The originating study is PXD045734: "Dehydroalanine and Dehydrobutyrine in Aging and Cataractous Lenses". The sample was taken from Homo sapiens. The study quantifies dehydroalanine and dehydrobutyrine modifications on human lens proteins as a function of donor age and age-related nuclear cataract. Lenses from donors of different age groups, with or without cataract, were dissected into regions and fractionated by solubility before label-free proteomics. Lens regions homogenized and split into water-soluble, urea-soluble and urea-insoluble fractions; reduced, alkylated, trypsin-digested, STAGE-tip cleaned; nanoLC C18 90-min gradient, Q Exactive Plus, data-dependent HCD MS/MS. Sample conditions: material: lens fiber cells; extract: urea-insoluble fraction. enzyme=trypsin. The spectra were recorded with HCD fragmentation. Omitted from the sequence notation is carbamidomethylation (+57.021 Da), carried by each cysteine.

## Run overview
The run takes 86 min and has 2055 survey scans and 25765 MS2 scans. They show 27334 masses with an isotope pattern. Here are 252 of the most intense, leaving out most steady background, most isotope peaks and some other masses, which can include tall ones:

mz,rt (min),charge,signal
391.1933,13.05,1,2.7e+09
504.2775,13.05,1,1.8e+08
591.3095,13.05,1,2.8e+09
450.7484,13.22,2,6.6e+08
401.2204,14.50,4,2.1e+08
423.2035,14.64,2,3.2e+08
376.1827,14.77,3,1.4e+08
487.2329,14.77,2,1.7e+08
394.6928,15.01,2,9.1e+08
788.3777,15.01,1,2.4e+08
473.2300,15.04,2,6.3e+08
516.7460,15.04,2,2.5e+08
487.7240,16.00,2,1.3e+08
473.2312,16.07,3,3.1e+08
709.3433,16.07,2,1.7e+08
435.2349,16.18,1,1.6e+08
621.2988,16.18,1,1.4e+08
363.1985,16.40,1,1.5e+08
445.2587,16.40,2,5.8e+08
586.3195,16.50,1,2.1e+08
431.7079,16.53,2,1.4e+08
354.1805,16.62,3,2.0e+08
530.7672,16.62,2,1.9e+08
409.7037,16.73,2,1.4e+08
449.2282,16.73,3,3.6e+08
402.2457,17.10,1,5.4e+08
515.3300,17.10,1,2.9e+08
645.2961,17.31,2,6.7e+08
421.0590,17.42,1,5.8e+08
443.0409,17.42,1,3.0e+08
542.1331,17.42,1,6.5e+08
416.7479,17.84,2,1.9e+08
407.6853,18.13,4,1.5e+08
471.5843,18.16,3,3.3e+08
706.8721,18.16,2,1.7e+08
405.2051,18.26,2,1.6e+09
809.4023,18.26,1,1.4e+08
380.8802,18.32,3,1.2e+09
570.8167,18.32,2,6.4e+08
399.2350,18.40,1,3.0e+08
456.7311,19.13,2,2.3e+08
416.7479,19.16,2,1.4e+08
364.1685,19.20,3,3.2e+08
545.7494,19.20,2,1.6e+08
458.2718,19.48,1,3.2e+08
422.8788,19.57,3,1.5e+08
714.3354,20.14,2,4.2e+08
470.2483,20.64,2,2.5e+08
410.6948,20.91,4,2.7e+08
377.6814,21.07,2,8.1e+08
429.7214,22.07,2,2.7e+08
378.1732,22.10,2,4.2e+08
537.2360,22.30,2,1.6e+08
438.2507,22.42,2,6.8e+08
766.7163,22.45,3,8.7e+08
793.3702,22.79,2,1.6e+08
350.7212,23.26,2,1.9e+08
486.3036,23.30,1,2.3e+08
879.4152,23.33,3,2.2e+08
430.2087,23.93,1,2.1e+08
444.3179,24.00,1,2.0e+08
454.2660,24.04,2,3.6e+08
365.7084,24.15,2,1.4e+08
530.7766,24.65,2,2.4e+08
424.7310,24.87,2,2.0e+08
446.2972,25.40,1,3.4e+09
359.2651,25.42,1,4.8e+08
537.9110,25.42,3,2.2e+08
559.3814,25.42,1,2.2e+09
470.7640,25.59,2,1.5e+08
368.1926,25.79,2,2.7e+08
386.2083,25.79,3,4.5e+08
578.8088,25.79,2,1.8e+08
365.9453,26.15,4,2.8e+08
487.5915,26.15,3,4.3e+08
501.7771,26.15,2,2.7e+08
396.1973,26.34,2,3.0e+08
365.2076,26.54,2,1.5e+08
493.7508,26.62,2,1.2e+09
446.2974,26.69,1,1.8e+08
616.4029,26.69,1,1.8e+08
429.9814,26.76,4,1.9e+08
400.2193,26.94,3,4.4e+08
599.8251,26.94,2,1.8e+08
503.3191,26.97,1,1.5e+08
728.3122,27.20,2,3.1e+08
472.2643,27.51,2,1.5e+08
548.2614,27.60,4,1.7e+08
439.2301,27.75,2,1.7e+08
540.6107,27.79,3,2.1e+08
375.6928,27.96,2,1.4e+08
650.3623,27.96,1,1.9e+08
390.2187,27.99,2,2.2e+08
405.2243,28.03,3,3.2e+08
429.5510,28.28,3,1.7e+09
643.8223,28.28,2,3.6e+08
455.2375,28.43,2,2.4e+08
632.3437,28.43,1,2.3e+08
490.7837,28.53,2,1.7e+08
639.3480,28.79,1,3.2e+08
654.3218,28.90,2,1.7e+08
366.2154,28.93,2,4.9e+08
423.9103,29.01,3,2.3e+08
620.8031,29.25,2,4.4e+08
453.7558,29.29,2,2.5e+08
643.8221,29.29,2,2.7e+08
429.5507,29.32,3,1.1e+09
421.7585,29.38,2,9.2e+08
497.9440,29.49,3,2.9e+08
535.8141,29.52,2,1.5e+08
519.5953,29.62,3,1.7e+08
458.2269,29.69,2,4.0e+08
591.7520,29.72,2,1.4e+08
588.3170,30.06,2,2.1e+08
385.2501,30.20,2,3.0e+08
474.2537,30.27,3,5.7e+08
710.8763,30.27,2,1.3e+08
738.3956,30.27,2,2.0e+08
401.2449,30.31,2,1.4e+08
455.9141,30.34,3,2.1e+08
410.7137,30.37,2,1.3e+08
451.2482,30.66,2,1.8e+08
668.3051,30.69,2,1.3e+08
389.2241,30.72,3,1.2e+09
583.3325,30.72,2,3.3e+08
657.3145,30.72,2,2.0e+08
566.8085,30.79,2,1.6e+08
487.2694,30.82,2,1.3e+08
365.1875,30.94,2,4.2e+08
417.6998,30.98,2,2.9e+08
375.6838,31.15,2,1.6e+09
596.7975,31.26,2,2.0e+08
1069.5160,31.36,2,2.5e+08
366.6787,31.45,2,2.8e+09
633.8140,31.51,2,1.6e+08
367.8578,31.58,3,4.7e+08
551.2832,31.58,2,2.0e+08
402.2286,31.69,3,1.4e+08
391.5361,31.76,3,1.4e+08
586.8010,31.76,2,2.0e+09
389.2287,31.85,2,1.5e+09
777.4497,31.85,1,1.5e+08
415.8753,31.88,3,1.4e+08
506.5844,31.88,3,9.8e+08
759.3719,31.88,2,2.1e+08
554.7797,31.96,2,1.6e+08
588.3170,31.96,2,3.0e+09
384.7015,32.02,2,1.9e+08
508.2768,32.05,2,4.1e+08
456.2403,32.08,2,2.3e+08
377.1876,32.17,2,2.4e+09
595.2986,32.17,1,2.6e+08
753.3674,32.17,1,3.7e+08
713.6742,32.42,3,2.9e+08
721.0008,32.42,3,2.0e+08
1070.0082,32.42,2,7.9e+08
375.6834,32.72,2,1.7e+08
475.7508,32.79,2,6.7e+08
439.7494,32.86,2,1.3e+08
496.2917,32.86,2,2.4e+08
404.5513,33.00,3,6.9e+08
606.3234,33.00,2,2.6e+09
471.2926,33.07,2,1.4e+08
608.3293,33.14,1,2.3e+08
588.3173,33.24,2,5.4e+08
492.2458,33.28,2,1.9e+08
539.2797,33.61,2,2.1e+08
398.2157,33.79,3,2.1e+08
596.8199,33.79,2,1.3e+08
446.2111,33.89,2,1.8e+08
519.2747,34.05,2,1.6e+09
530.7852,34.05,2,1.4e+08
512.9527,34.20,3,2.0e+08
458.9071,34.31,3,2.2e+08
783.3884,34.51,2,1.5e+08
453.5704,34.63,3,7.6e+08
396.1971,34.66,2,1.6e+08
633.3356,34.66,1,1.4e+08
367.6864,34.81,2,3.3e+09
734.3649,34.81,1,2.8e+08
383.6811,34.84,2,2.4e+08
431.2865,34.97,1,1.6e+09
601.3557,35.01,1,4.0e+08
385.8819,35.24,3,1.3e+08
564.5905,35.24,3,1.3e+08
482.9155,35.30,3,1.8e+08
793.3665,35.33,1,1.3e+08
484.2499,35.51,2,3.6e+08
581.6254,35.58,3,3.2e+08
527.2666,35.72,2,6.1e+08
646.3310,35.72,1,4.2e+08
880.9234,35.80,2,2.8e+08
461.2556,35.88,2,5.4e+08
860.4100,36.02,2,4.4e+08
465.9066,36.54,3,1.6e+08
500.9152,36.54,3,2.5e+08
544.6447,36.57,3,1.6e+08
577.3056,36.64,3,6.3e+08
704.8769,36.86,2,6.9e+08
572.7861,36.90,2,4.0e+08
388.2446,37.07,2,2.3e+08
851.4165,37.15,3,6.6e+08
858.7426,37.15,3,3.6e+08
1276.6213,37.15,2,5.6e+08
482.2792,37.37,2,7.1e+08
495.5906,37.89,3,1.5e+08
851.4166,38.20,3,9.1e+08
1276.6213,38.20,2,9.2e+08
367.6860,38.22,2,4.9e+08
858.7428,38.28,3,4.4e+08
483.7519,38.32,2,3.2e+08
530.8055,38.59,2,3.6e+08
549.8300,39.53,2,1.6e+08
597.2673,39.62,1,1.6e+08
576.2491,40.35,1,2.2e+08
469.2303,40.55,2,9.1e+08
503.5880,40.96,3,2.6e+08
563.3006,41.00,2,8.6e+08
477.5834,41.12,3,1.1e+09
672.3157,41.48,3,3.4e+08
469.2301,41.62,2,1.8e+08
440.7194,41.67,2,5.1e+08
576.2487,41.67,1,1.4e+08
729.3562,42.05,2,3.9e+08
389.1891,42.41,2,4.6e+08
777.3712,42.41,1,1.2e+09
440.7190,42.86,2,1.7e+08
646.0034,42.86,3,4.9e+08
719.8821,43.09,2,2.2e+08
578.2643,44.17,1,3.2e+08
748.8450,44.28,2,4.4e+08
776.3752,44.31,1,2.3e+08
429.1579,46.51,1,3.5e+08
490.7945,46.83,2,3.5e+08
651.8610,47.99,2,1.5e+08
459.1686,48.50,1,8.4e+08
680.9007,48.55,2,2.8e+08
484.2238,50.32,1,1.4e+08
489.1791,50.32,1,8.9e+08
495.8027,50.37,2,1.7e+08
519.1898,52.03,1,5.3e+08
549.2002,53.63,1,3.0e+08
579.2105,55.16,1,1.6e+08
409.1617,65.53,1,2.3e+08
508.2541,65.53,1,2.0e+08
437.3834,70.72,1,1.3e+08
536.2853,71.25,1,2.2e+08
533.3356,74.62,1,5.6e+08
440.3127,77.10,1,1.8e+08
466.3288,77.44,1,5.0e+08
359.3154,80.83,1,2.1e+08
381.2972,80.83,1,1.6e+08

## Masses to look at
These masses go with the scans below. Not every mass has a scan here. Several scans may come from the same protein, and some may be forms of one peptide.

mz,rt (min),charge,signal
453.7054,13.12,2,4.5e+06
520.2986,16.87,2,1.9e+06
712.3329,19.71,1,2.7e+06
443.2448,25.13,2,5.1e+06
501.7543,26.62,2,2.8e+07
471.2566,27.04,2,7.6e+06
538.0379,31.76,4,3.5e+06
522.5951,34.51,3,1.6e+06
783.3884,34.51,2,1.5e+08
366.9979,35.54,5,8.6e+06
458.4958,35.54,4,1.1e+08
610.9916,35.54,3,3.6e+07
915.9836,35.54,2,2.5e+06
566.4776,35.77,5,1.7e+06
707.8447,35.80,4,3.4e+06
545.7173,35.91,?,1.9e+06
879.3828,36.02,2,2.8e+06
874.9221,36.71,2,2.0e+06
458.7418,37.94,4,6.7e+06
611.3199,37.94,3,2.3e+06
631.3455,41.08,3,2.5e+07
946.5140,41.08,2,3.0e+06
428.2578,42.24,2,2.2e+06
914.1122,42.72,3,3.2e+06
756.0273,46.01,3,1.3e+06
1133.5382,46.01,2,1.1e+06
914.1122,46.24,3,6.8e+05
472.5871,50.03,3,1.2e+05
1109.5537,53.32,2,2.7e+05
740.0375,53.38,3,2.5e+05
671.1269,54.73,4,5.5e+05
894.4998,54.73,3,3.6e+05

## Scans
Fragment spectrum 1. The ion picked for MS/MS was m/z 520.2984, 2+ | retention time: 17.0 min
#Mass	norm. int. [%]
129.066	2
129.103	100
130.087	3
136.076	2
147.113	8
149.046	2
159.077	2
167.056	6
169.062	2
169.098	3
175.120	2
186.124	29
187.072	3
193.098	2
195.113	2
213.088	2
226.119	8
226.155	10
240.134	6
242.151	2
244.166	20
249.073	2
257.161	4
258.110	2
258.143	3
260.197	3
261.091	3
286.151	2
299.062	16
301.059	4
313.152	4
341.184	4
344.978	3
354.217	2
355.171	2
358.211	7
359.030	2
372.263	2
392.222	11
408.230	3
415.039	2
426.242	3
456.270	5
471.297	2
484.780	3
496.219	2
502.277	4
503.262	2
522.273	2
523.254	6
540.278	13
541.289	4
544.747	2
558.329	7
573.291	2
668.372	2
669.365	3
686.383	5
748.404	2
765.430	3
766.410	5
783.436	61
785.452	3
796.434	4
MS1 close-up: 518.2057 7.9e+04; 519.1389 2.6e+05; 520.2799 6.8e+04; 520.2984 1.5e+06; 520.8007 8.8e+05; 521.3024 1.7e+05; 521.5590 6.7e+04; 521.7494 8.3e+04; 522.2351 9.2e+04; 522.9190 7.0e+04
Likeliest peptide: KQEEKHLK
P(correct): 65%
Other contenders: anything else, probability 35%
Source protein: Arf-GAP domain and FG repeat-containing protein 1 (AGFG1, P52594), if the peptide is right
Peak labels:
129.10,y1-H2O
130.09,y1-NH3
147.11,y1
240.13,b2-NH3
257.16,b2
260.20,y2
358.21,a3
392.22,y6²⁺
765.43,y6-H2O
766.41,y6-NH3
783.44,y6

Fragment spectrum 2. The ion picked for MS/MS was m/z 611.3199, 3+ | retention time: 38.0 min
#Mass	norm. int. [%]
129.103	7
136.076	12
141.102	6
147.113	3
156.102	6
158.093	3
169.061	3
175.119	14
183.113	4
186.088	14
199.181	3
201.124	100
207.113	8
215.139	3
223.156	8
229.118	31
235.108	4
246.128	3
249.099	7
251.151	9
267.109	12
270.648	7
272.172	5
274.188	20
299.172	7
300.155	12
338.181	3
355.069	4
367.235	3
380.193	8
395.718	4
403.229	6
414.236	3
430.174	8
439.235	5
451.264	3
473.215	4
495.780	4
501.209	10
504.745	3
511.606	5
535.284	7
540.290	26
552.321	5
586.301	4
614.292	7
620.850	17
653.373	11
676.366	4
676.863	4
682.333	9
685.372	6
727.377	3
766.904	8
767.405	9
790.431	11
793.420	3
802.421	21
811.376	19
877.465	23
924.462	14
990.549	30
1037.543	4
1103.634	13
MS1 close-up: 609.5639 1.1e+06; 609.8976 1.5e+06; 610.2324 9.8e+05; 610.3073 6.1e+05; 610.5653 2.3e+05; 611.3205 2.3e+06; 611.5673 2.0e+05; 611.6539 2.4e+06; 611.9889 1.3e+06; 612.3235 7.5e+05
Likeliest peptide: N[Deamidated]IAYEHILSHLHEVR
P(correct): 98%
Other contenders: none found
Source protein: Carbonic anhydrase 14 (CA14, Q9ULX7)
Peak labels:
136.08,immonium Y
158.09,y1-NH3
175.12,y1
201.12,a2
207.11,int(AY-CO)
223.16,int(HI-CO)
229.12,b2
235.11,int(AY)
249.10,int(EH-H2O)
251.15,int(HI)
267.11,int(EH)
270.65,y4²⁺
274.19,y2
300.16,b3
338.18,int(LSH)
380.19,int(EHI)
395.72,y6²⁺
403.23,y3
430.17,int(YEH)
439.24,y7²⁺
451.26,int(HILS)
495.78,y8²⁺
501.21,int(AYEH)
511.61,y12³⁺
535.28,y13³⁺
540.29,y4
552.32,y9²⁺
620.85,y10²⁺
653.37,y5
676.37,y11-H2O²⁺
676.86,y11-NH3²⁺
685.37,y11²⁺
766.90,y12²⁺
767.41,y12²⁺ isotope
790.43,y6
793.42,y13-H2O²⁺
802.42,y13²⁺
877.47,y7
990.55,y8
1103.63,y9

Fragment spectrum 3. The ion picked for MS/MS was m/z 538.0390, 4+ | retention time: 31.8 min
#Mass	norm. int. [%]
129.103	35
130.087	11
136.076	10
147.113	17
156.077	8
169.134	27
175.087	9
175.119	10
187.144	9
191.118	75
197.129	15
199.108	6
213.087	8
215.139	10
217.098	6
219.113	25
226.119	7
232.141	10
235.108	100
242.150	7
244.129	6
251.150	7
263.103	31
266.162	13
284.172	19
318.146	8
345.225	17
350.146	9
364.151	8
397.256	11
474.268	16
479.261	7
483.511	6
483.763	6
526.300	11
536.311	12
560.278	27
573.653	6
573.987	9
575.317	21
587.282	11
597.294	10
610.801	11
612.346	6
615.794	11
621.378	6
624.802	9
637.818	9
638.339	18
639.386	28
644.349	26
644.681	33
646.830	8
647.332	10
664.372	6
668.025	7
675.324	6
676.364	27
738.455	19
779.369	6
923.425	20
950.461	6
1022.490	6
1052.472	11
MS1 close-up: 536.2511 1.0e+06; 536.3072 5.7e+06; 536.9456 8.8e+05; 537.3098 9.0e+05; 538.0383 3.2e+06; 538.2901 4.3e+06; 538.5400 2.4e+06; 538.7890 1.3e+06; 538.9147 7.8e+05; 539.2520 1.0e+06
Likeliest peptide: FAPN[Deamidated]HTKELEDKVIELHK
P(correct): 80%
Other contenders: FAPNHTKELEDKVIELHK via the M+1 peak, probability 10%
Either deamidation, or the instrument picked a heavier isotope.
Source protein: Band 4.1-like protein 3 (EPB41L3, Q9Y2J2)
Peak labels (best match):
129.10,y1-H2O
130.09,y1-NH3
147.11,y1
191.12,a2
219.11,b2
266.16,y2-H2O
284.17,y2
350.15,int(PN[Deamidated]H)
397.26,y3
483.51,y16⁴⁺
483.76,y16⁴⁺ isotope
526.30,y4
573.65,y14³⁺
573.99,y14³⁺ isotope
621.38,y5-H2O
639.39,y5
644.35,y16³⁺
644.68,y16³⁺ isotope
668.03,y17³⁺
738.46,y6
1022.49,b9-NH3

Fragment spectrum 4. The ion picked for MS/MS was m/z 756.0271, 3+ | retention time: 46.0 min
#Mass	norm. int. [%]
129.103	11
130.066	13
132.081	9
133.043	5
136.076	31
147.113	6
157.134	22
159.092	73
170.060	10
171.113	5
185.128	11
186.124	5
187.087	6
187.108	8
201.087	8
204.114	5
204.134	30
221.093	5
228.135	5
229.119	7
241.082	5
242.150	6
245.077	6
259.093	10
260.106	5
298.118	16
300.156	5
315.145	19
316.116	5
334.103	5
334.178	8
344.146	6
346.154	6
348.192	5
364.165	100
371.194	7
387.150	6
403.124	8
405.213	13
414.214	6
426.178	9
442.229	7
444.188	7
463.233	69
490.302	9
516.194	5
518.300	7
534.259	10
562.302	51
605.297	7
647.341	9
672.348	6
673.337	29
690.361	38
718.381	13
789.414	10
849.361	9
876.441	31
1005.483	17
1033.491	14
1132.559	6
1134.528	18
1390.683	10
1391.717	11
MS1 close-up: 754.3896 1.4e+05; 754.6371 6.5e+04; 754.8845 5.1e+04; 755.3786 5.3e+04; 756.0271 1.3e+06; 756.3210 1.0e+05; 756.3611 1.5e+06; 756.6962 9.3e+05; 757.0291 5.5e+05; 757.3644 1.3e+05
Likeliest peptide: ALYGLEAAEDVEEWQVVCGK
P(correct): 99%
Other contenders: none found
Source protein: Ceramide kinase (CERK, Q8TCT0)
Peak labels:
129.10,y1-H2O
133.04,immonium C(cam)
136.08,immonium Y
147.11,y1
157.13,a2
159.09,immonium W
171.11,int(GL)
185.13,b2
186.12,y2-H2O
187.11,y2-NH3
201.09,int(EA)
204.13,y2
221.09,int(YG)
228.14,int(QV)
229.12,int(VE)
241.08,int(EE-H2O)
245.08,int(ED)
259.09,int(EE)
260.11,int(VC)
300.16,int(GLE)
315.15,int(WQ)
316.12,int(AED)
334.18,int(LYG)
344.15,int(EDV)
346.15,y3-H2O
348.19,b3
364.17,y3
371.19,int(GLEA)
387.15,int(AAED)
405.21,b4
414.21,int(WQV)
426.18,int(EWQ-H2O)
444.19,int(EWQ)
463.23,y4
490.30,a5
518.30,b5
562.30,y5
647.34,b6
673.34,y6-NH3
690.36,y6
718.38,b7
789.41,b8
876.44,y7
1005.48,y8
1033.49,b10
1132.56,b11
1134.53,y9

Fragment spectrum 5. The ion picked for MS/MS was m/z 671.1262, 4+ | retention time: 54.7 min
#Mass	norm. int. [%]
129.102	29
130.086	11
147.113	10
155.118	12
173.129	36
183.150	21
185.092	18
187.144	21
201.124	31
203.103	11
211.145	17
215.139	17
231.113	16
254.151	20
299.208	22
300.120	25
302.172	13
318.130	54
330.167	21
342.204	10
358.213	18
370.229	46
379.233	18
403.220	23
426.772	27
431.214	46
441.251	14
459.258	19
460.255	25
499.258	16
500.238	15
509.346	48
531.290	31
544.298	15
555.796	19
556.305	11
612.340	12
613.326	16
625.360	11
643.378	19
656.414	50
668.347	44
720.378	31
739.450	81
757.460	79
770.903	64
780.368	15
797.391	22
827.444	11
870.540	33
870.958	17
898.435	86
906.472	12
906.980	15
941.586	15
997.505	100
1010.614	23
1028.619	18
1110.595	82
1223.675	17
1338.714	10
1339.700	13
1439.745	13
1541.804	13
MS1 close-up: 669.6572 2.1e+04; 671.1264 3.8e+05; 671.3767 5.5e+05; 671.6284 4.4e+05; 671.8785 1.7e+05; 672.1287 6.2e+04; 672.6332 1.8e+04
Likeliest peptide: KVAPLFTLASITTDIIVTEHANQAK
P(correct): 99%
Other contenders: none found
Source protein: Ceramide kinase (CERK, Q8TCT0)
Peak labels:
129.10,y1-H2O
130.09,y1-NH3
147.11,y1
185.09,int(TT-H2O)
187.14,int(TL-CO)
201.12,y2-NH3
203.10,int(TT)
211.15,b2-NH3
215.14,int(TL)
299.21,b3
300.12,int(TTD-H2O)
302.17,int(SIT)
318.13,int(TTD)
330.17,int(TDI)
342.20,int(DII)
358.21,int(PLF)
370.23,b7-H2O²⁺
379.23,b7²⁺
403.22,int(SITT)
426.77,b8-H2O²⁺
431.21,int(ITTD)
459.26,int(PLFT)
460.26,y4
499.26,y9²⁺
509.35,b5
531.29,y5
555.80,y10²⁺
612.34,y11²⁺
643.38,int(PLFTLA)
656.41,b6
668.35,y6
720.38,y13²⁺
739.45,b7-H2O
757.46,b7
770.90,y14²⁺
780.37,y7-NH3
797.39,y7
827.44,y15²⁺
870.54,b8
870.96,y16²⁺
898.44,y8
906.47,y17²⁺
906.98,y17²⁺ isotope
941.59,b9
997.51,y9
1010.61,b10-H2O
1028.62,b10
1110.60,y10
1223.68,y11
1338.71,y12
1439.75,y13

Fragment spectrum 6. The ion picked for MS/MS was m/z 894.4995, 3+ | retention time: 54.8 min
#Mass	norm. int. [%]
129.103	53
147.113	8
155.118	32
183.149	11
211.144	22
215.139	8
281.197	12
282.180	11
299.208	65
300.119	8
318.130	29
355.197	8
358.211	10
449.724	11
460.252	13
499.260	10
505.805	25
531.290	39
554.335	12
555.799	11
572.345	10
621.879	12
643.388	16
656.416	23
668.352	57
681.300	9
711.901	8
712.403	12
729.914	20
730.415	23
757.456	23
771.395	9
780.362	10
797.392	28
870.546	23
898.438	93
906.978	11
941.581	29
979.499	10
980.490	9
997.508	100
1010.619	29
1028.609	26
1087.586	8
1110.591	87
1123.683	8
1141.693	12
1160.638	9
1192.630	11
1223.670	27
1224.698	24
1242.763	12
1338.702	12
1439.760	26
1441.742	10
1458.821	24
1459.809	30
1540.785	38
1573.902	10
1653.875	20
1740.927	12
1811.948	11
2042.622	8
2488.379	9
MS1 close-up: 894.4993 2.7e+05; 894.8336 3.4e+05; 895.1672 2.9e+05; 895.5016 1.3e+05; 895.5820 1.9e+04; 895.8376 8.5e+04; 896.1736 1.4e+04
Same neutral mass as scan 5, in a different charge state and at about the same time. The peaks in common include scan 5's y8, y9, y9²⁺, y10, y10²⁺, y11, y12 and y13.
Likeliest peptide: KVAPLFTLASITTDIIVTEHANQAK
P(correct): 99%
Other contenders: none found
Source protein: Ceramide kinase (CERK, Q8TCT0)
Peak labels:
129.10,y1-H2O
147.11,y1
211.14,b2-NH3
215.14,int(TL)
281.20,b3-H2O
282.18,b3-NH3
299.21,b3
300.12,int(TTD-H2O)
318.13,int(TTD)
358.21,int(PLF)
449.72,y8²⁺
460.25,y4
499.26,y9²⁺
505.81,b10-H2O²⁺
531.29,y5
555.80,y10²⁺
572.35,int(PLFTL)
621.88,b12²⁺
656.42,b6
668.35,y6
729.91,b14²⁺
730.42,b14²⁺ isotope
757.46,b7
780.36,y7-NH3
797.39,y7
870.55,b8
898.44,y8
941.58,b9
979.50,y9-H2O
980.49,y9-NH3
997.51,y9
1010.62,b10-H2O
1028.61,b10
1110.59,y10
1123.68,b11-H2O
1141.69,b11
1223.67,y11
1242.76,b12
1338.70,y12
1439.76,y13
1458.82,b14
1540.79,y14
1653.88,y15
1740.93,y16
1811.95,y17

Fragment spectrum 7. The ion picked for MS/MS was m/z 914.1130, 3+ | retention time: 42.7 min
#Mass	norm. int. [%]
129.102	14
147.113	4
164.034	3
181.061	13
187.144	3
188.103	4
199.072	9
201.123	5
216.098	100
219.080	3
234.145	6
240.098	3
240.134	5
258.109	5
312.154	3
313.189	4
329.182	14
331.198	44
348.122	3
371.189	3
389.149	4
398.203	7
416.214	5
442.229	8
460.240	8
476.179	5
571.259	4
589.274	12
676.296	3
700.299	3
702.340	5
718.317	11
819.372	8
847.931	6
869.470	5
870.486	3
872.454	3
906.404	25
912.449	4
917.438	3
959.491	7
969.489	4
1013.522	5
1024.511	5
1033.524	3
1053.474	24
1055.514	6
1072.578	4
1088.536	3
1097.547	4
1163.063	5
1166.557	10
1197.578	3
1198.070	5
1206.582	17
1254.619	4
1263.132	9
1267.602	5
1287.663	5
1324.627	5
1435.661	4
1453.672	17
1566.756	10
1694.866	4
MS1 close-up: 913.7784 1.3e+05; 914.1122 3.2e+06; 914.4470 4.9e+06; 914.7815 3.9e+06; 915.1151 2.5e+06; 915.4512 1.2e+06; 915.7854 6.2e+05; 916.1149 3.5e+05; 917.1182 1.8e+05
Likeliest peptide: SQISMEQLEKLQ[Deamidated]GTLFSTEEEPSK
P(correct): 99%
Other contenders: none found
Source protein: Carbonic anhydrase 14 (CA14, Q9ULX7)
Peak labels:
129.10,y1-H2O
147.11,y1
188.10,a2
199.07,b2-NH3
201.12,int(IS)
216.10,b2
219.08,int(SM)
234.15,y2
240.10,int(EQ-H2O)
258.11,int(EQ)
312.15,b3-NH3
313.19,y3-H2O
329.18,b3
331.20,y3
348.12,int(SME)
389.15,int(MEQ)
398.20,b4-H2O
416.21,b4
442.23,y4-H2O
460.24,y4
476.18,int(SMEQ)
676.30,b6
819.37,y7
847.93,y15²⁺
906.40,y8
912.45,y16²⁺
917.44,b8
1024.51,y18-NH3²⁺
1053.47,y9
1088.54,y19-H2O²⁺
1097.55,y19²⁺
1163.06,y20²⁺
1166.56,y10
1197.58,y21-H2O²⁺
1198.07,y21-NH3²⁺
1206.58,y21²⁺
1267.60,y11
1287.66,b11
1324.63,y12
1435.66,y13-H2O
1453.67,y13
1566.76,y14

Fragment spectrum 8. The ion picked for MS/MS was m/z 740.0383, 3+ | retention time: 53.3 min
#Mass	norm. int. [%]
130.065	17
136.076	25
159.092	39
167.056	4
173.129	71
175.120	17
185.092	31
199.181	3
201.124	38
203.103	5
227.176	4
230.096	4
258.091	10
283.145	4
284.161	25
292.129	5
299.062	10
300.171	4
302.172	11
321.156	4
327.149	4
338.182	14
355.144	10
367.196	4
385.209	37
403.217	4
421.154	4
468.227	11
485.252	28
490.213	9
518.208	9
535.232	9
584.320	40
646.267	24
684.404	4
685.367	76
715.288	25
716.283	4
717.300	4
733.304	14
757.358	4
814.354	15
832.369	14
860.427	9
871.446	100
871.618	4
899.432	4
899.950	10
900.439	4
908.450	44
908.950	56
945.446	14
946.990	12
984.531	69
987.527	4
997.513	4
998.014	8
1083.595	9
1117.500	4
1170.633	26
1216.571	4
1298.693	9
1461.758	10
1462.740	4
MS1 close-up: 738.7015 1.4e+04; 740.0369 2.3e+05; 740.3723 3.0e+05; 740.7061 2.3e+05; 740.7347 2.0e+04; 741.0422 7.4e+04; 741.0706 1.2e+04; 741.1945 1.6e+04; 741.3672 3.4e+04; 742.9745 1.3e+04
Likeliest peptide: SLTTPPCYQSVLWTVFYR
P(correct): 99%
Other contenders: none found
Source protein: Carbonic anhydrase 14 (CA14, Q9ULX7)
Peak labels:
136.08,immonium Y
159.09,immonium W
173.13,a2
175.12,y1
185.09,int(TT-H2O)
201.12,b2
203.10,int(TT)
230.10,int(PC-CO)
258.09,int(PC)
284.16,b3-H2O
292.13,int(YQ)
300.17,int(LW)
302.17,b3
321.16,y2-NH3
338.18,y2
355.14,int(PPC)
385.21,b4-H2O
403.22,b4
421.15,int(PCY)
468.23,y3-NH3
485.25,y3
518.21,int(PPCY)
584.32,y4
646.27,int(PPCYQ)
685.37,y5
757.36,b7
871.45,y6
908.45,y14²⁺
908.95,y14²⁺ isotope
984.53,y7
1083.60,y8
1117.50,b10-H2O
1170.63,y9
1216.57,b11-H2O
1298.69,y10
1461.76,y11

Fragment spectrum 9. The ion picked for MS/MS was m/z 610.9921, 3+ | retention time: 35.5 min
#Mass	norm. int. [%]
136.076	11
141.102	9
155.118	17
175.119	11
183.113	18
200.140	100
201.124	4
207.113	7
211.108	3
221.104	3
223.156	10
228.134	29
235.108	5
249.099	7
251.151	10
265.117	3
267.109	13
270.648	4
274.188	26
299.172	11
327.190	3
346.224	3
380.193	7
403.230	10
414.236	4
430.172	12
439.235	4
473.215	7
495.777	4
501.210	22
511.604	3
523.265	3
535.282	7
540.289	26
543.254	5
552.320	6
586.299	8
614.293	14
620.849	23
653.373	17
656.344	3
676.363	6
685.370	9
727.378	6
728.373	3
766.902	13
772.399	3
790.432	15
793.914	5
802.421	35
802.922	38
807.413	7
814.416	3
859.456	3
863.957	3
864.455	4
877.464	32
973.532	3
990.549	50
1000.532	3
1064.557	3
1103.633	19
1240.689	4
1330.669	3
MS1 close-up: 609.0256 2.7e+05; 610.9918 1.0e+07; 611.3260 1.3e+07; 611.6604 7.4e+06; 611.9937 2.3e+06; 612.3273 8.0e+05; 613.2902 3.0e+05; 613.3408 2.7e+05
Against scan 2, this peptide measures about 0.98 Da lighter. Shared peaks include scan 2's y9, y9²⁺, y10²⁺, y11²⁺, y12²⁺, y12³⁺, y13²⁺ and y13³⁺. Moved by the same mass: that scan's b2 to 228.13, b3 to 299.17.
Likeliest peptide: NIAYEHILSHLHEVR
P(correct): 99%
Other contenders: none found
Source protein: Carbonic anhydrase 14 (CA14, Q9ULX7)
Peak labels:
136.08,immonium Y
175.12,y1
183.11,int(LS-H2O)
200.14,a2
201.12,int(LS)
207.11,int(AY-CO)
211.11,b2-NH3
223.16,int(HI-CO)
228.13,b2
235.11,int(AY)
249.10,int(EH-H2O)
251.15,int(HI)
267.11,int(EH)
270.65,y4²⁺
274.19,y2
299.17,b3
327.19,y5²⁺
380.19,int(EHI)
403.23,y3
430.17,int(YEH)
439.24,y7²⁺
495.78,y8²⁺
501.21,int(AYEH)
511.60,y12³⁺
523.27,y4-NH3
535.28,y13³⁺
540.29,y4
543.25,int(YEHI)
552.32,y9²⁺
620.85,y10²⁺
653.37,y5
676.36,y11-H2O²⁺
685.37,y11²⁺
766.90,y12²⁺
790.43,y6
793.91,y13-NH3²⁺
802.42,y13²⁺
802.92,y13²⁺ isotope
859.46,y7-H2O
877.46,y7
990.55,y8
1103.63,y9
1240.69,y10

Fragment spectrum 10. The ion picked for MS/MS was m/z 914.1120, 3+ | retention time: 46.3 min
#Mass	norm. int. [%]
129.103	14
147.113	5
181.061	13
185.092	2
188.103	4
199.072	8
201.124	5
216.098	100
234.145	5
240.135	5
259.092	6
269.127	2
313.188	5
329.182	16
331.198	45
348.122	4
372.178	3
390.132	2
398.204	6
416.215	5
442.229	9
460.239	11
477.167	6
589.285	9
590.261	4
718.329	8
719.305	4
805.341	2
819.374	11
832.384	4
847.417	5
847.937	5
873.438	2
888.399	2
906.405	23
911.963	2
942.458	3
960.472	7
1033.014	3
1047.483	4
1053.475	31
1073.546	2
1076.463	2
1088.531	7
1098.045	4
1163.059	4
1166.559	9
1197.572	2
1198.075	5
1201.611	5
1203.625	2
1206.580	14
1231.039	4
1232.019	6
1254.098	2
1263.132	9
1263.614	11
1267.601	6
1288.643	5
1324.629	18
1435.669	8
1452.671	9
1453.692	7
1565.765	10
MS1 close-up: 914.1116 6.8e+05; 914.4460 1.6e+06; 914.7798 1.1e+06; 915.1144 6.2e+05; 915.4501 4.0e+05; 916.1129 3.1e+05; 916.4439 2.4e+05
The same precursor as scan 7, but 4 min later. A modification may sit on another residue here, which would move the fragments between the two sites. Shared peaks include scan 7's y7, y8, y9, y10, y11, y12, y20²⁺ and y21²⁺.
Likeliest peptide: SQISMEQ[Deamidated]LEKLQGTLFSTEEEPSK
P(correct): 98%
Other contenders: none found
Source protein: Carbonic anhydrase 14 (CA14, Q9ULX7)
Peak labels:
129.10,y1-H2O
147.11,y1
185.09,int(PS)
188.10,a2
199.07,b2-NH3
201.12,int(IS)
216.10,b2
234.15,y2
259.09,int(EQ[Deamidated])
313.19,y3-H2O
329.18,b3
331.20,y3
348.12,int(SME)
372.18,int(EQ[Deamidated]L)
390.13,int(MEQ[Deamidated])
398.20,b4-H2O
416.22,b4
442.23,y4-H2O
460.24,y4
477.17,int(SMEQ[Deamidated])
589.29,y5
718.33,y6
805.34,b7
819.37,y7
888.40,y8-H2O
906.41,y8
911.96,y16²⁺
1033.01,y18²⁺
1053.48,y9
1088.53,y19-H2O²⁺
1163.06,y20²⁺
1166.56,y10
1197.57,y21-H2O²⁺
1198.08,y21-NH3²⁺
1206.58,y21²⁺
1254.10,b22²⁺
1263.13,y22²⁺
1267.60,y11
1288.64,b11
1324.63,y12
1435.67,y13-NH3
1452.67,y13
1565.77,y14

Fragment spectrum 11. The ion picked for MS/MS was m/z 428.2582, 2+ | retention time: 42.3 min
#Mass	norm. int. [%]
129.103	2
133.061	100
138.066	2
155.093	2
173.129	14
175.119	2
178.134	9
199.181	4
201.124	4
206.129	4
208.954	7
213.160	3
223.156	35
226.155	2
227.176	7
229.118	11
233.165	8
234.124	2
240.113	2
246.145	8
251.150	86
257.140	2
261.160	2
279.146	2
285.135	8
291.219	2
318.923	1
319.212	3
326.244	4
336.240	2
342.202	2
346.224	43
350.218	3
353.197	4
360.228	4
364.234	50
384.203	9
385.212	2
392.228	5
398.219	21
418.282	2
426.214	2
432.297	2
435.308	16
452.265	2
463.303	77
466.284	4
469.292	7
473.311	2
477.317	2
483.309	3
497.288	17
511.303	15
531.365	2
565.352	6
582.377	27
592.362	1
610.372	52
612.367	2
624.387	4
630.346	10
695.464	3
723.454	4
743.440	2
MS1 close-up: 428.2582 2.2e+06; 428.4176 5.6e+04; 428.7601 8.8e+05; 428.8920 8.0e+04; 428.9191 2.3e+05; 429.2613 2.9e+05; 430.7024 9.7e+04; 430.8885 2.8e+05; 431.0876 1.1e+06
Likeliest peptide: HLLVFIN
P(correct): 95%
Other contenders: none found
Source protein: Ceramide kinase (CERK, Q8TCT0)
Peak labels:
133.06,y1
199.18,int(LL-CO)
213.16,int(LV)
223.16,a2
227.18,int(LL)
229.12,y2-NH3
233.17,int(FI-CO)
246.15,y2
251.15,b2
261.16,int(FI)
326.24,int(LLV)
336.24,a3
346.22,b3-H2O
360.23,int(LVF)
364.23,b3
435.31,a4
463.30,b4
473.31,int(LLVF)
582.38,a5
592.36,b5-H2O
610.37,b5
695.46,a6
723.45,b6

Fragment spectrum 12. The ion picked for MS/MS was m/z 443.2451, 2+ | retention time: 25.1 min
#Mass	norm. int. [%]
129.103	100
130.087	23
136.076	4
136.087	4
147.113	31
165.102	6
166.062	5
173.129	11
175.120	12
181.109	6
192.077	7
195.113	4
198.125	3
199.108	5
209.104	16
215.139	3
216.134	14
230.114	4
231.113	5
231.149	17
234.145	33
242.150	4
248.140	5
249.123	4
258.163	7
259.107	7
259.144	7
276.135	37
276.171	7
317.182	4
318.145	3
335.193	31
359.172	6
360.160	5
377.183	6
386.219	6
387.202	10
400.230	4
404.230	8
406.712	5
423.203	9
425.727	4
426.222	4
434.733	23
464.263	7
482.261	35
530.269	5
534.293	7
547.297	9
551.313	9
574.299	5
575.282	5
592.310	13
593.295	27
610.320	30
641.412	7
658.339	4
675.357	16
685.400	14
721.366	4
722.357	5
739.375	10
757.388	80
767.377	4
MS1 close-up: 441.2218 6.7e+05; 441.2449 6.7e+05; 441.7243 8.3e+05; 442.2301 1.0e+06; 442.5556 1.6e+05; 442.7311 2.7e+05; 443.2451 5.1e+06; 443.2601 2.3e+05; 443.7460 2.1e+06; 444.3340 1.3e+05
Likeliest peptide: KFQFTSK
P(correct): 99%
Other contenders: none found
Source protein: Ceramide kinase (CERK, Q8TCT0)
Peak labels:
129.10,y1-H2O
130.09,y1-NH3
147.11,y1
216.13,y2-H2O
231.11,int(FT-H2O)
234.15,y2
248.14,int(FQ-CO)
249.12,int(FT)
258.16,b2-H2O
259.14,b2-NH3
276.14,int(FQ)
276.17,b2
317.18,y3-H2O
335.19,y3
359.17,int(QFT-H2O)
377.18,int(QFT)
386.22,b3-H2O
387.20,b3-NH3
404.23,b3
423.20,int(FQF)
434.73,prec-NH3²⁺
482.26,y4
592.31,y5-H2O
593.30,y5-NH3
610.32,y5
721.37,b6-H2O
722.36,b6-NH3
739.38,b6
757.39,y6

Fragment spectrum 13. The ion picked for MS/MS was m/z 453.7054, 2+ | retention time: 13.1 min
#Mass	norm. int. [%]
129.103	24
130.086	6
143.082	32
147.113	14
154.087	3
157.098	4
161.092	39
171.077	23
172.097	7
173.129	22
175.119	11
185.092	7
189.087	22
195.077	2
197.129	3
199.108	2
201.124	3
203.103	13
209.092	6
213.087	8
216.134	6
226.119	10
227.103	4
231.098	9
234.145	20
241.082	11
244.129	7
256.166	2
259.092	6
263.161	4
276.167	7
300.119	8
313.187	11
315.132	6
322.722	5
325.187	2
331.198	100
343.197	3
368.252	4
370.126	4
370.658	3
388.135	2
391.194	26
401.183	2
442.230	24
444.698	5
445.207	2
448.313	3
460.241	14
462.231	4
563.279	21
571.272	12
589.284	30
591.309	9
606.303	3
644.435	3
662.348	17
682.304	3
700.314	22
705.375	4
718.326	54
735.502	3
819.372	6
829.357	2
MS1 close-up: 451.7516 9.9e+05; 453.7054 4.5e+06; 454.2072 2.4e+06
Against scan 10, this peptide measures about 1833.92 Da lighter. The peaks in common include scan 10's y1, y2, y3, y4, y5, y6 and y7.
Likeliest peptide: STEEEPSK
P(correct): 99%
Other contenders: none found
Source protein: Carbonic anhydrase 14 (CA14, Q9ULX7)
Peak labels:
129.10,y1-H2O
130.09,y1-NH3
147.11,y1
157.10,int(PS-CO)
161.09,a2
171.08,b2-H2O
185.09,int(PS)
189.09,b2
199.11,int(EP-CO)
203.10,int(TE-CO)
209.09,int(EP-H2O)
213.09,int(TE-H2O)
216.13,y2-H2O
227.10,int(EP)
231.10,int(TE)
234.15,y2
241.08,int(EE-H2O)
259.09,int(EE)
300.12,b3-H2O
313.19,y3-H2O
331.20,y3
370.13,int(EEE-H2O)
388.14,int(EEE)
401.18,y7-H2O²⁺
442.23,y4-H2O
444.70,prec-H2O²⁺
460.24,y4
571.27,y5-H2O
589.28,y5
700.31,y6-H2O
718.33,y6
819.37,y7

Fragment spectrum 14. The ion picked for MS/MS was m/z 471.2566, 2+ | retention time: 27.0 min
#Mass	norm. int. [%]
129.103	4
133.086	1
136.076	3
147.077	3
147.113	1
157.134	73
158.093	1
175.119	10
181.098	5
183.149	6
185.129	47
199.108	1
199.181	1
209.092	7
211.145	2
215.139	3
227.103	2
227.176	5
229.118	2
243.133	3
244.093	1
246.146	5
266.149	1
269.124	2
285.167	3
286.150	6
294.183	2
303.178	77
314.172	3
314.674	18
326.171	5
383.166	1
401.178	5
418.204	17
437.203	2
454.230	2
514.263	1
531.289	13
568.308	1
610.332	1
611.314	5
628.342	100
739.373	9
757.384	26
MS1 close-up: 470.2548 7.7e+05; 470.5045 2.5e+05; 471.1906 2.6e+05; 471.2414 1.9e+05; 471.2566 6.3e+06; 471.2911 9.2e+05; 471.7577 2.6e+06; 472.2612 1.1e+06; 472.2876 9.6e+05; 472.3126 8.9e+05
Likeliest peptide: ALQ[Deamidated]PLN[Deamidated]QR
P(correct): 99%
Other contenders: none found
Source protein: Carbonic anhydrase 14 (CA14, Q9ULX7)
Peak labels:
157.13,a2
158.09,y1-NH3
175.12,y1
183.15,int(PL-CO)
185.13,b2
199.11,int(Q[Deamidated]P-CO)
211.15,int(PL)
215.14,int(LQ[Deamidated]-CO)
227.10,int(Q[Deamidated]P)
229.12,int(LN[Deamidated])
243.13,int(LQ[Deamidated])
244.09,int(N[Deamidated]Q)
266.15,y4²⁺
285.17,y2-H2O
286.15,y2-NH3
303.18,y2
314.17,b3
314.67,y5²⁺
326.17,int(PLN[Deamidated])
401.18,y3-NH3
418.20,y3
454.23,int(PLN[Deamidated]Q)
514.26,y4-NH3
531.29,y4
611.31,y5-NH3
628.34,y5
757.38,y6

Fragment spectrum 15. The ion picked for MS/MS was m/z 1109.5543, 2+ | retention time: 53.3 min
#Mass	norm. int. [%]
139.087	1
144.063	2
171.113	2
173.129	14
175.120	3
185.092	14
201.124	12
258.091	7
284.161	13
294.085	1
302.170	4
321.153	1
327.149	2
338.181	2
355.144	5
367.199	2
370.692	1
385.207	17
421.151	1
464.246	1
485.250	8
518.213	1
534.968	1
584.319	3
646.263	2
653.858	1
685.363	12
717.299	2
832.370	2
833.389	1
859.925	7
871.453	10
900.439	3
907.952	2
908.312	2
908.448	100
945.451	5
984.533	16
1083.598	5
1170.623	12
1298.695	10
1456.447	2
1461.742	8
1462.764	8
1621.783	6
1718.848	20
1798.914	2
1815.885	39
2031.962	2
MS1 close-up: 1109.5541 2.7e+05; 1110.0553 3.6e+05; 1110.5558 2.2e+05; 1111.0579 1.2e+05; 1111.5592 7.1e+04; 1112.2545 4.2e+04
Same neutral mass as scan 8, in a different charge state and at about the same time. The peaks in common include scan 8's y5, y6, y7, y8, y9, y10, y11 and y14²⁺.
Likeliest peptide: SLTTPPCYQSVLWTVFYR
P(correct): 99%
Other contenders: none found
Source protein: Carbonic anhydrase 14 (CA14, Q9ULX7)
Peak labels:
173.13,a2
175.12,y1
201.12,b2
258.09,int(PC)
284.16,b3-H2O
302.17,b3
321.15,y2-NH3
338.18,y2
355.14,int(PPC)
385.21,b4-H2O
421.15,int(PCY)
485.25,y3
584.32,y4
646.26,int(PPCYQ)
685.36,y5
859.93,y13²⁺
871.45,y6
908.45,y14²⁺
984.53,y7
1083.60,y8
1170.62,y9
1298.70,y10
1461.74,y11
1621.78,y12
1718.85,y13
1815.89,y14

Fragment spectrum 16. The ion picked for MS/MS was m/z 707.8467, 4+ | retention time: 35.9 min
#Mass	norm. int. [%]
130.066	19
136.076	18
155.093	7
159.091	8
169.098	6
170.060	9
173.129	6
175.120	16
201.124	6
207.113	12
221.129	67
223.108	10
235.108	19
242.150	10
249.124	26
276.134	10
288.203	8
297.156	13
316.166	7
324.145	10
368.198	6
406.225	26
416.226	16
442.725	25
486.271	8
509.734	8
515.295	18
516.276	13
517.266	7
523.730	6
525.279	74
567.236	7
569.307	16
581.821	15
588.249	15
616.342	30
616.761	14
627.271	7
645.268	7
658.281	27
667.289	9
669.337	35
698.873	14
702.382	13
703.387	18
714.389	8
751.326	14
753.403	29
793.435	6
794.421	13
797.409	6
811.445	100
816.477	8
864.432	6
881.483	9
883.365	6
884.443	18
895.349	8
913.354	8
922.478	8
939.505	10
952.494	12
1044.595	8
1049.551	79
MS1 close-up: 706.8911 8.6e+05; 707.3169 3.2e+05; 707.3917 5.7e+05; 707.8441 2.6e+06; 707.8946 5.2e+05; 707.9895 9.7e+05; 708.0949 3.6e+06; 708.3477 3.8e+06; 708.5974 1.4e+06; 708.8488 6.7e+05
Likeliest peptide: TFLSHHCYEGTVSFLPAQHTVGSPR
P(correct): 99%
Other contenders: none found
Source protein: Ceramide kinase (CERK, Q8TCT0)
Peak labels:
136.08,immonium Y
169.10,int(PA)
173.13,int(LS-CO)
175.12,y1
201.12,int(LS)
207.11,int(SF-CO)
221.13,a2
235.11,int(SF)
249.12,b2
297.16,int(PAQ)
368.20,y7-H2O²⁺
416.23,y4
515.30,y5
516.28,y10-H2O²⁺
523.73,b8²⁺
525.28,y10²⁺
581.82,y11²⁺
588.25,b9²⁺
616.34,y6
616.76,b10²⁺
658.28,b11-H2O²⁺
667.29,b11²⁺
698.87,y13²⁺
751.33,b13-H2O²⁺
753.40,y7
864.43,y8-NH3
952.49,y9
1049.55,y10

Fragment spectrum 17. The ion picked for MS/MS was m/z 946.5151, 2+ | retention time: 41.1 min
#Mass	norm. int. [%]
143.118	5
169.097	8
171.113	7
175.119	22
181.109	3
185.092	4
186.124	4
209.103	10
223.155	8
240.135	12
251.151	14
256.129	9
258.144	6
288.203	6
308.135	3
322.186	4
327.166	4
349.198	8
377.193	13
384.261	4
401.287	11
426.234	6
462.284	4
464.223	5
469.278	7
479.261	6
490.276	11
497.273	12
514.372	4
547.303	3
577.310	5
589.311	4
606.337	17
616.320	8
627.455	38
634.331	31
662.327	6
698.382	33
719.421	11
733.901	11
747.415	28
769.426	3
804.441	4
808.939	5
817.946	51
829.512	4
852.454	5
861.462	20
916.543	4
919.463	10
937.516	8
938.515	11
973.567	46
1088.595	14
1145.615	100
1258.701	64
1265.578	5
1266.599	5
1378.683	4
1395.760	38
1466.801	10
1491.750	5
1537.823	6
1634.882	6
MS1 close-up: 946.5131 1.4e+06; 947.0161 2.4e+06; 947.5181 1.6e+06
Likeliest peptide: GLSPAAHLGDGSSDLILIR
P(correct): 99%
Other contenders: none found
Source protein: Ceramide kinase (CERK, Q8TCT0)
Peak labels:
143.12,a2
169.10,int(PA)
171.11,b2
175.12,y1
181.11,int(AH-CO)
185.09,int(SP)
209.10,int(AH)
223.16,int(HL-CO)
240.14,b3-H2O
251.15,int(HL)
256.13,int(SPA)
258.14,b3
288.20,y2
322.19,int(AHL)
327.17,int(SPAA)
377.19,int(PAAH)
384.26,y3-NH3
401.29,y3
426.23,b5
469.28,a6
479.26,b6-H2O
490.28,int(PAAHL)
497.27,b6
514.37,y4
547.30,int(PAAHLG)
606.34,a7
616.32,b7-H2O
627.46,y5
634.33,b7
698.38,y13²⁺
719.42,a8
733.90,y14²⁺
747.42,b8
769.43,y15²⁺
804.44,b9
808.94,y16-H2O²⁺
817.95,y16²⁺
829.51,y7
852.45,y17-H2O²⁺
861.46,y17²⁺
916.54,y8
919.46,b10
937.52,prec-H2O²⁺
973.57,y9
1088.60,y10
1145.62,y11
1258.70,y12
1265.58,b14
1395.76,y13
1466.80,y14
1491.75,b16
1537.82,y15
1634.88,y16

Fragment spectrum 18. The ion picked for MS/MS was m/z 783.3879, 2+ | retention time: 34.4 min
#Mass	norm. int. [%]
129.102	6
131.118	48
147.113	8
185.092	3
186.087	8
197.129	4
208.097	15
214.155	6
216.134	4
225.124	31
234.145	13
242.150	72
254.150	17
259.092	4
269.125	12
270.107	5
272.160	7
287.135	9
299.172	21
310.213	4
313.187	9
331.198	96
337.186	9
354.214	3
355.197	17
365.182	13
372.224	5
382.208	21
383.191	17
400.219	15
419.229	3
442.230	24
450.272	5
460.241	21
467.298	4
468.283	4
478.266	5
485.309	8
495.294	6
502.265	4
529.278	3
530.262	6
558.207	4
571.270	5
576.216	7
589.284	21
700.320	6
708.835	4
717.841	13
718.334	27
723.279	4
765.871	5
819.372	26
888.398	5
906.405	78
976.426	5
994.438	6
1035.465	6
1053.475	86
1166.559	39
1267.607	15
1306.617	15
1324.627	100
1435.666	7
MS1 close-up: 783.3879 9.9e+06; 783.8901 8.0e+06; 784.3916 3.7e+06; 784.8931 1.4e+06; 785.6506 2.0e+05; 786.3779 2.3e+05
Against scan 13, the neutral mass is about 659.36 Da heavier. The peaks in common include scan 13's y1, y2, y3, y4, y5 and y7.
Likeliest peptide: LQGTLFSTEEEPSK
P(correct): 99%
Other contenders: none found
Source protein: Carbonic anhydrase 14 (CA14, Q9ULX7)
Peak labels:
129.10,y1-H2O
147.11,y1
185.09,int(PS)
186.09,int(QG)
214.16,a2
216.13,y2-H2O
225.12,b2-NH3
234.15,y2
242.15,b2
254.15,int(GTL-H2O)
259.09,int(EE)
269.13,int(QGT-H2O)
272.16,int(GTL)
287.14,int(QGT)
299.17,b3
313.19,y3-H2O
331.20,y3
372.22,a4
382.21,b4-H2O
383.19,b4-NH3
400.22,b4
419.23,int(GTLF)
442.23,y4-H2O
460.24,y4
495.29,b5-H2O
571.27,y5-H2O
589.28,y5
700.32,y6-H2O
717.84,y13-H2O²⁺
819.37,y7
888.40,y8-H2O
906.41,y8
1035.47,y9-H2O
1053.48,y9
1166.56,y10
1267.61,y11
1306.62,y12-H2O
1324.63,y12
1435.67,y13-NH3

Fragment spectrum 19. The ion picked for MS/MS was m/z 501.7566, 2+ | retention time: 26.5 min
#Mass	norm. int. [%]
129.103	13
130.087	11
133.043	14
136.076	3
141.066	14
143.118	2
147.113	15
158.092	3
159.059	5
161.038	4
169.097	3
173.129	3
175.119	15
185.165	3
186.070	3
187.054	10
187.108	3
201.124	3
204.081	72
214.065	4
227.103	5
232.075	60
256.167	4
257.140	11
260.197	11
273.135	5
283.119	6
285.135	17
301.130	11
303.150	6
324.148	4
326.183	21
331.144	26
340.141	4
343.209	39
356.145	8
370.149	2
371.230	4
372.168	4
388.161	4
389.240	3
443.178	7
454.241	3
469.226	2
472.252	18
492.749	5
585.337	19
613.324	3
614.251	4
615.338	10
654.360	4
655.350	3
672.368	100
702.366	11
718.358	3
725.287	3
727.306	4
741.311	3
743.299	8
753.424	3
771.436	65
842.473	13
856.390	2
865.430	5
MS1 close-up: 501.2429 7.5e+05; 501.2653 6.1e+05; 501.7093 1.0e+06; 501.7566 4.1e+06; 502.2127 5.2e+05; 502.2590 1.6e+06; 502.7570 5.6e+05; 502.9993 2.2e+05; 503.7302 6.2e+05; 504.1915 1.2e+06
Likeliest peptide: CAVSLEPAR
P(correct): 99%
Other contenders: none found
Source protein: Ceramide kinase (CERK, Q8TCT0)
Peak labels:
133.04,a1
158.09,y1-NH3
169.10,int(PA)
173.13,int(SL-CO)
175.12,y1
187.11,int(VS)
201.12,int(SL)
204.08,a2
214.07,b2-H2O
227.10,int(EP)
232.08,b2
303.15,a3
326.18,y3-NH3
331.14,b3
343.21,y3
371.23,int(AVSL)
454.24,y4-H2O
472.25,y4
492.75,prec-H2O²⁺
585.34,y5
654.36,y6-H2O
672.37,y6
753.42,y7-H2O
771.44,y7
842.47,y8

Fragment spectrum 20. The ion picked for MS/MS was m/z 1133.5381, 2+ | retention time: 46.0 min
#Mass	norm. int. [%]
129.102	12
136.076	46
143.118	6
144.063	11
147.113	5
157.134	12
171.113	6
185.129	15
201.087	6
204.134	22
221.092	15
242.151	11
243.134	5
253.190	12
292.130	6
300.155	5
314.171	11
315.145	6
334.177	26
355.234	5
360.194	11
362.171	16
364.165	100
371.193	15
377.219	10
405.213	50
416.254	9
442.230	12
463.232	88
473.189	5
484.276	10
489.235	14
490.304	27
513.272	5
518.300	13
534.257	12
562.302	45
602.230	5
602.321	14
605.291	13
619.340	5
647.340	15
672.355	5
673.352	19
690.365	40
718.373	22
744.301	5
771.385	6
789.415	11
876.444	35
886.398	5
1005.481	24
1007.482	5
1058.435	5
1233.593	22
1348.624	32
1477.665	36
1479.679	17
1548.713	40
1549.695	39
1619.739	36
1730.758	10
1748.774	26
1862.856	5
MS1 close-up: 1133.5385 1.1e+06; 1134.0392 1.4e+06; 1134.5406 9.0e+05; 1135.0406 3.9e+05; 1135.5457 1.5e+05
Same neutral mass as scan 4, at another charge and at about the same time. Recurring here: that scan's y1, y2, y3, y4, y5, y6, y7 and y8.
Likeliest peptide: ALYGLEAAEDVEEWQVVCGK
P(correct): 99%
Other contenders: none found
Source protein: Ceramide kinase (CERK, Q8TCT0)
Peak labels:
129.10,y1-H2O
136.08,immonium Y
143.12,int(GL-CO)
147.11,y1
157.13,a2
171.11,int(GL)
185.13,b2
201.09,int(EA)
204.13,y2
221.09,int(YG)
243.13,int(LE)
300.16,int(GLE)
314.17,int(LEA)
315.15,int(WQ)
334.18,int(LYG)
364.17,y3
371.19,int(GLEA)
377.22,a4
405.21,b4
463.23,y4
473.19,int(EDVE)
490.30,a5
518.30,b5
562.30,y5
647.34,b6
690.37,y6
718.37,b7
789.42,b8
876.44,y7
1005.48,y8
1233.59,y10
1348.62,y11
1477.67,y12
1548.71,y13
1619.74,y14
1730.76,y15-H2O
1748.77,y15

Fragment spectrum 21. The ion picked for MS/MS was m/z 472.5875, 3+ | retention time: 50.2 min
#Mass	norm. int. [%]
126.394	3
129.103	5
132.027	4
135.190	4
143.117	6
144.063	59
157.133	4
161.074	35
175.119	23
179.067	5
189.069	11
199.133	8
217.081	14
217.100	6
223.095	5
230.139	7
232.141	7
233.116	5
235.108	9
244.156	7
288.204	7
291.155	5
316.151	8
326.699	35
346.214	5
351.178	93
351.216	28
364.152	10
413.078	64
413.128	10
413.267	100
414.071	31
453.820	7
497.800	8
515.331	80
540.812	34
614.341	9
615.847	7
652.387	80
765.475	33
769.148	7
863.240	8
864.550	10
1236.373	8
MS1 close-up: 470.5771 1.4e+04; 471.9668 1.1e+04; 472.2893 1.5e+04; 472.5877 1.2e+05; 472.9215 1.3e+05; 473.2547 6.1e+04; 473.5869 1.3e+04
Likeliest peptide: GMFSEVLHGLIGR
P(correct): 99%
Other contenders: none found
Source protein: Ceramide kinase (CERK, Q8TCT0)
Peak labels:
161.07,a2
175.12,y1
189.07,b2
232.14,y2
316.15,int(SEV)
326.70,y6²⁺
364.15,int(FSE)
515.33,y5
540.81,y10²⁺
614.34,y11²⁺
652.39,y6
765.48,y7
864.55,y8

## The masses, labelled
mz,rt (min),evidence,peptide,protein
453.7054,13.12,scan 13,STEEEPSK,CA14
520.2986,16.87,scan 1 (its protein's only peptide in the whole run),KQEEKHLK (uncertain),"AGFG1, if the peptide is right (rests on one peptide)"
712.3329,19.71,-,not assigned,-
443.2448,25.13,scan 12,KFQFTSK,CERK
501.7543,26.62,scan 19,CAVSLEPAR,CERK
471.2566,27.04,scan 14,ALQ[Deamidated]PLN[Deamidated]QR,CA14
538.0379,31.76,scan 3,FAPN[Deamidated]HTKELEDKVIELHK (uncertain),EPB41L3
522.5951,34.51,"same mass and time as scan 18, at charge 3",LQGTLFSTEEEPSK,CA14
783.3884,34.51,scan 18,LQGTLFSTEEEPSK,CA14
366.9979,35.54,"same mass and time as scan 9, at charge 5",NIAYEHILSHLHEVR,CA14
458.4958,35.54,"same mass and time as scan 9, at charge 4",NIAYEHILSHLHEVR,CA14
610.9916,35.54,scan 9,NIAYEHILSHLHEVR,CA14
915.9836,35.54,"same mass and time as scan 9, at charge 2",NIAYEHILSHLHEVR,CA14
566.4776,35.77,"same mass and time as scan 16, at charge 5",TFLSHHCYEGTVSFLPAQHTVGSPR,CERK
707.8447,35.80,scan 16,TFLSHHCYEGTVSFLPAQHTVGSPR,CERK
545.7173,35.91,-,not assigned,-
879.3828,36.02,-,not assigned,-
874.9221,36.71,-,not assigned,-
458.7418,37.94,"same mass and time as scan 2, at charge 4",N[Deamidated]IAYEHILSHLHEVR,CA14
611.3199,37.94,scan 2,N[Deamidated]IAYEHILSHLHEVR,CA14
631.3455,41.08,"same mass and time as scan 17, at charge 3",GLSPAAHLGDGSSDLILIR,CERK
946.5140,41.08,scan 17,GLSPAAHLGDGSSDLILIR,CERK
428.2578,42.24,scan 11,HLLVFIN,CERK
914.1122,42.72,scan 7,SQISMEQLEKLQ[Deamidated]GTLFSTEEEPSK,CA14
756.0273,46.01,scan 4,ALYGLEAAEDVEEWQVVCGK,CERK
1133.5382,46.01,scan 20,ALYGLEAAEDVEEWQVVCGK,CERK
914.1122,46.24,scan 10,SQISMEQ[Deamidated]LEKLQGTLFSTEEEPSK,CA14
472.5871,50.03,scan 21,GMFSEVLHGLIGR,CERK
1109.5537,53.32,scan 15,SLTTPPCYQSVLWTVFYR,CA14
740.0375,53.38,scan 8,SLTTPPCYQSVLWTVFYR,CA14
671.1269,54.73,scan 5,KVAPLFTLASITTDIIVTEHANQAK,CERK
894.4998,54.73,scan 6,KVAPLFTLASITTDIIVTEHANQAK,CERK

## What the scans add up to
- Scans 2, 7, 8, 9, 10, 13, 14, 15 and 18: 6 peptides of Carbonic anhydrase 14 (CA14, Q9ULX7). These scans cover residues 171-185, 215-232, 234-257 and 265-272 of its 337 residues.
- Scans 4, 5, 6, 11, 12, 16, 17, 19, 20 and 21: 8 peptides of Ceramide kinase (CERK, Q8TCT0). These scans cover residues 21-29, 132-138, 153-177, 198-210, 318-342, 368-387, 406-424 and 457-463 of its 537 residues.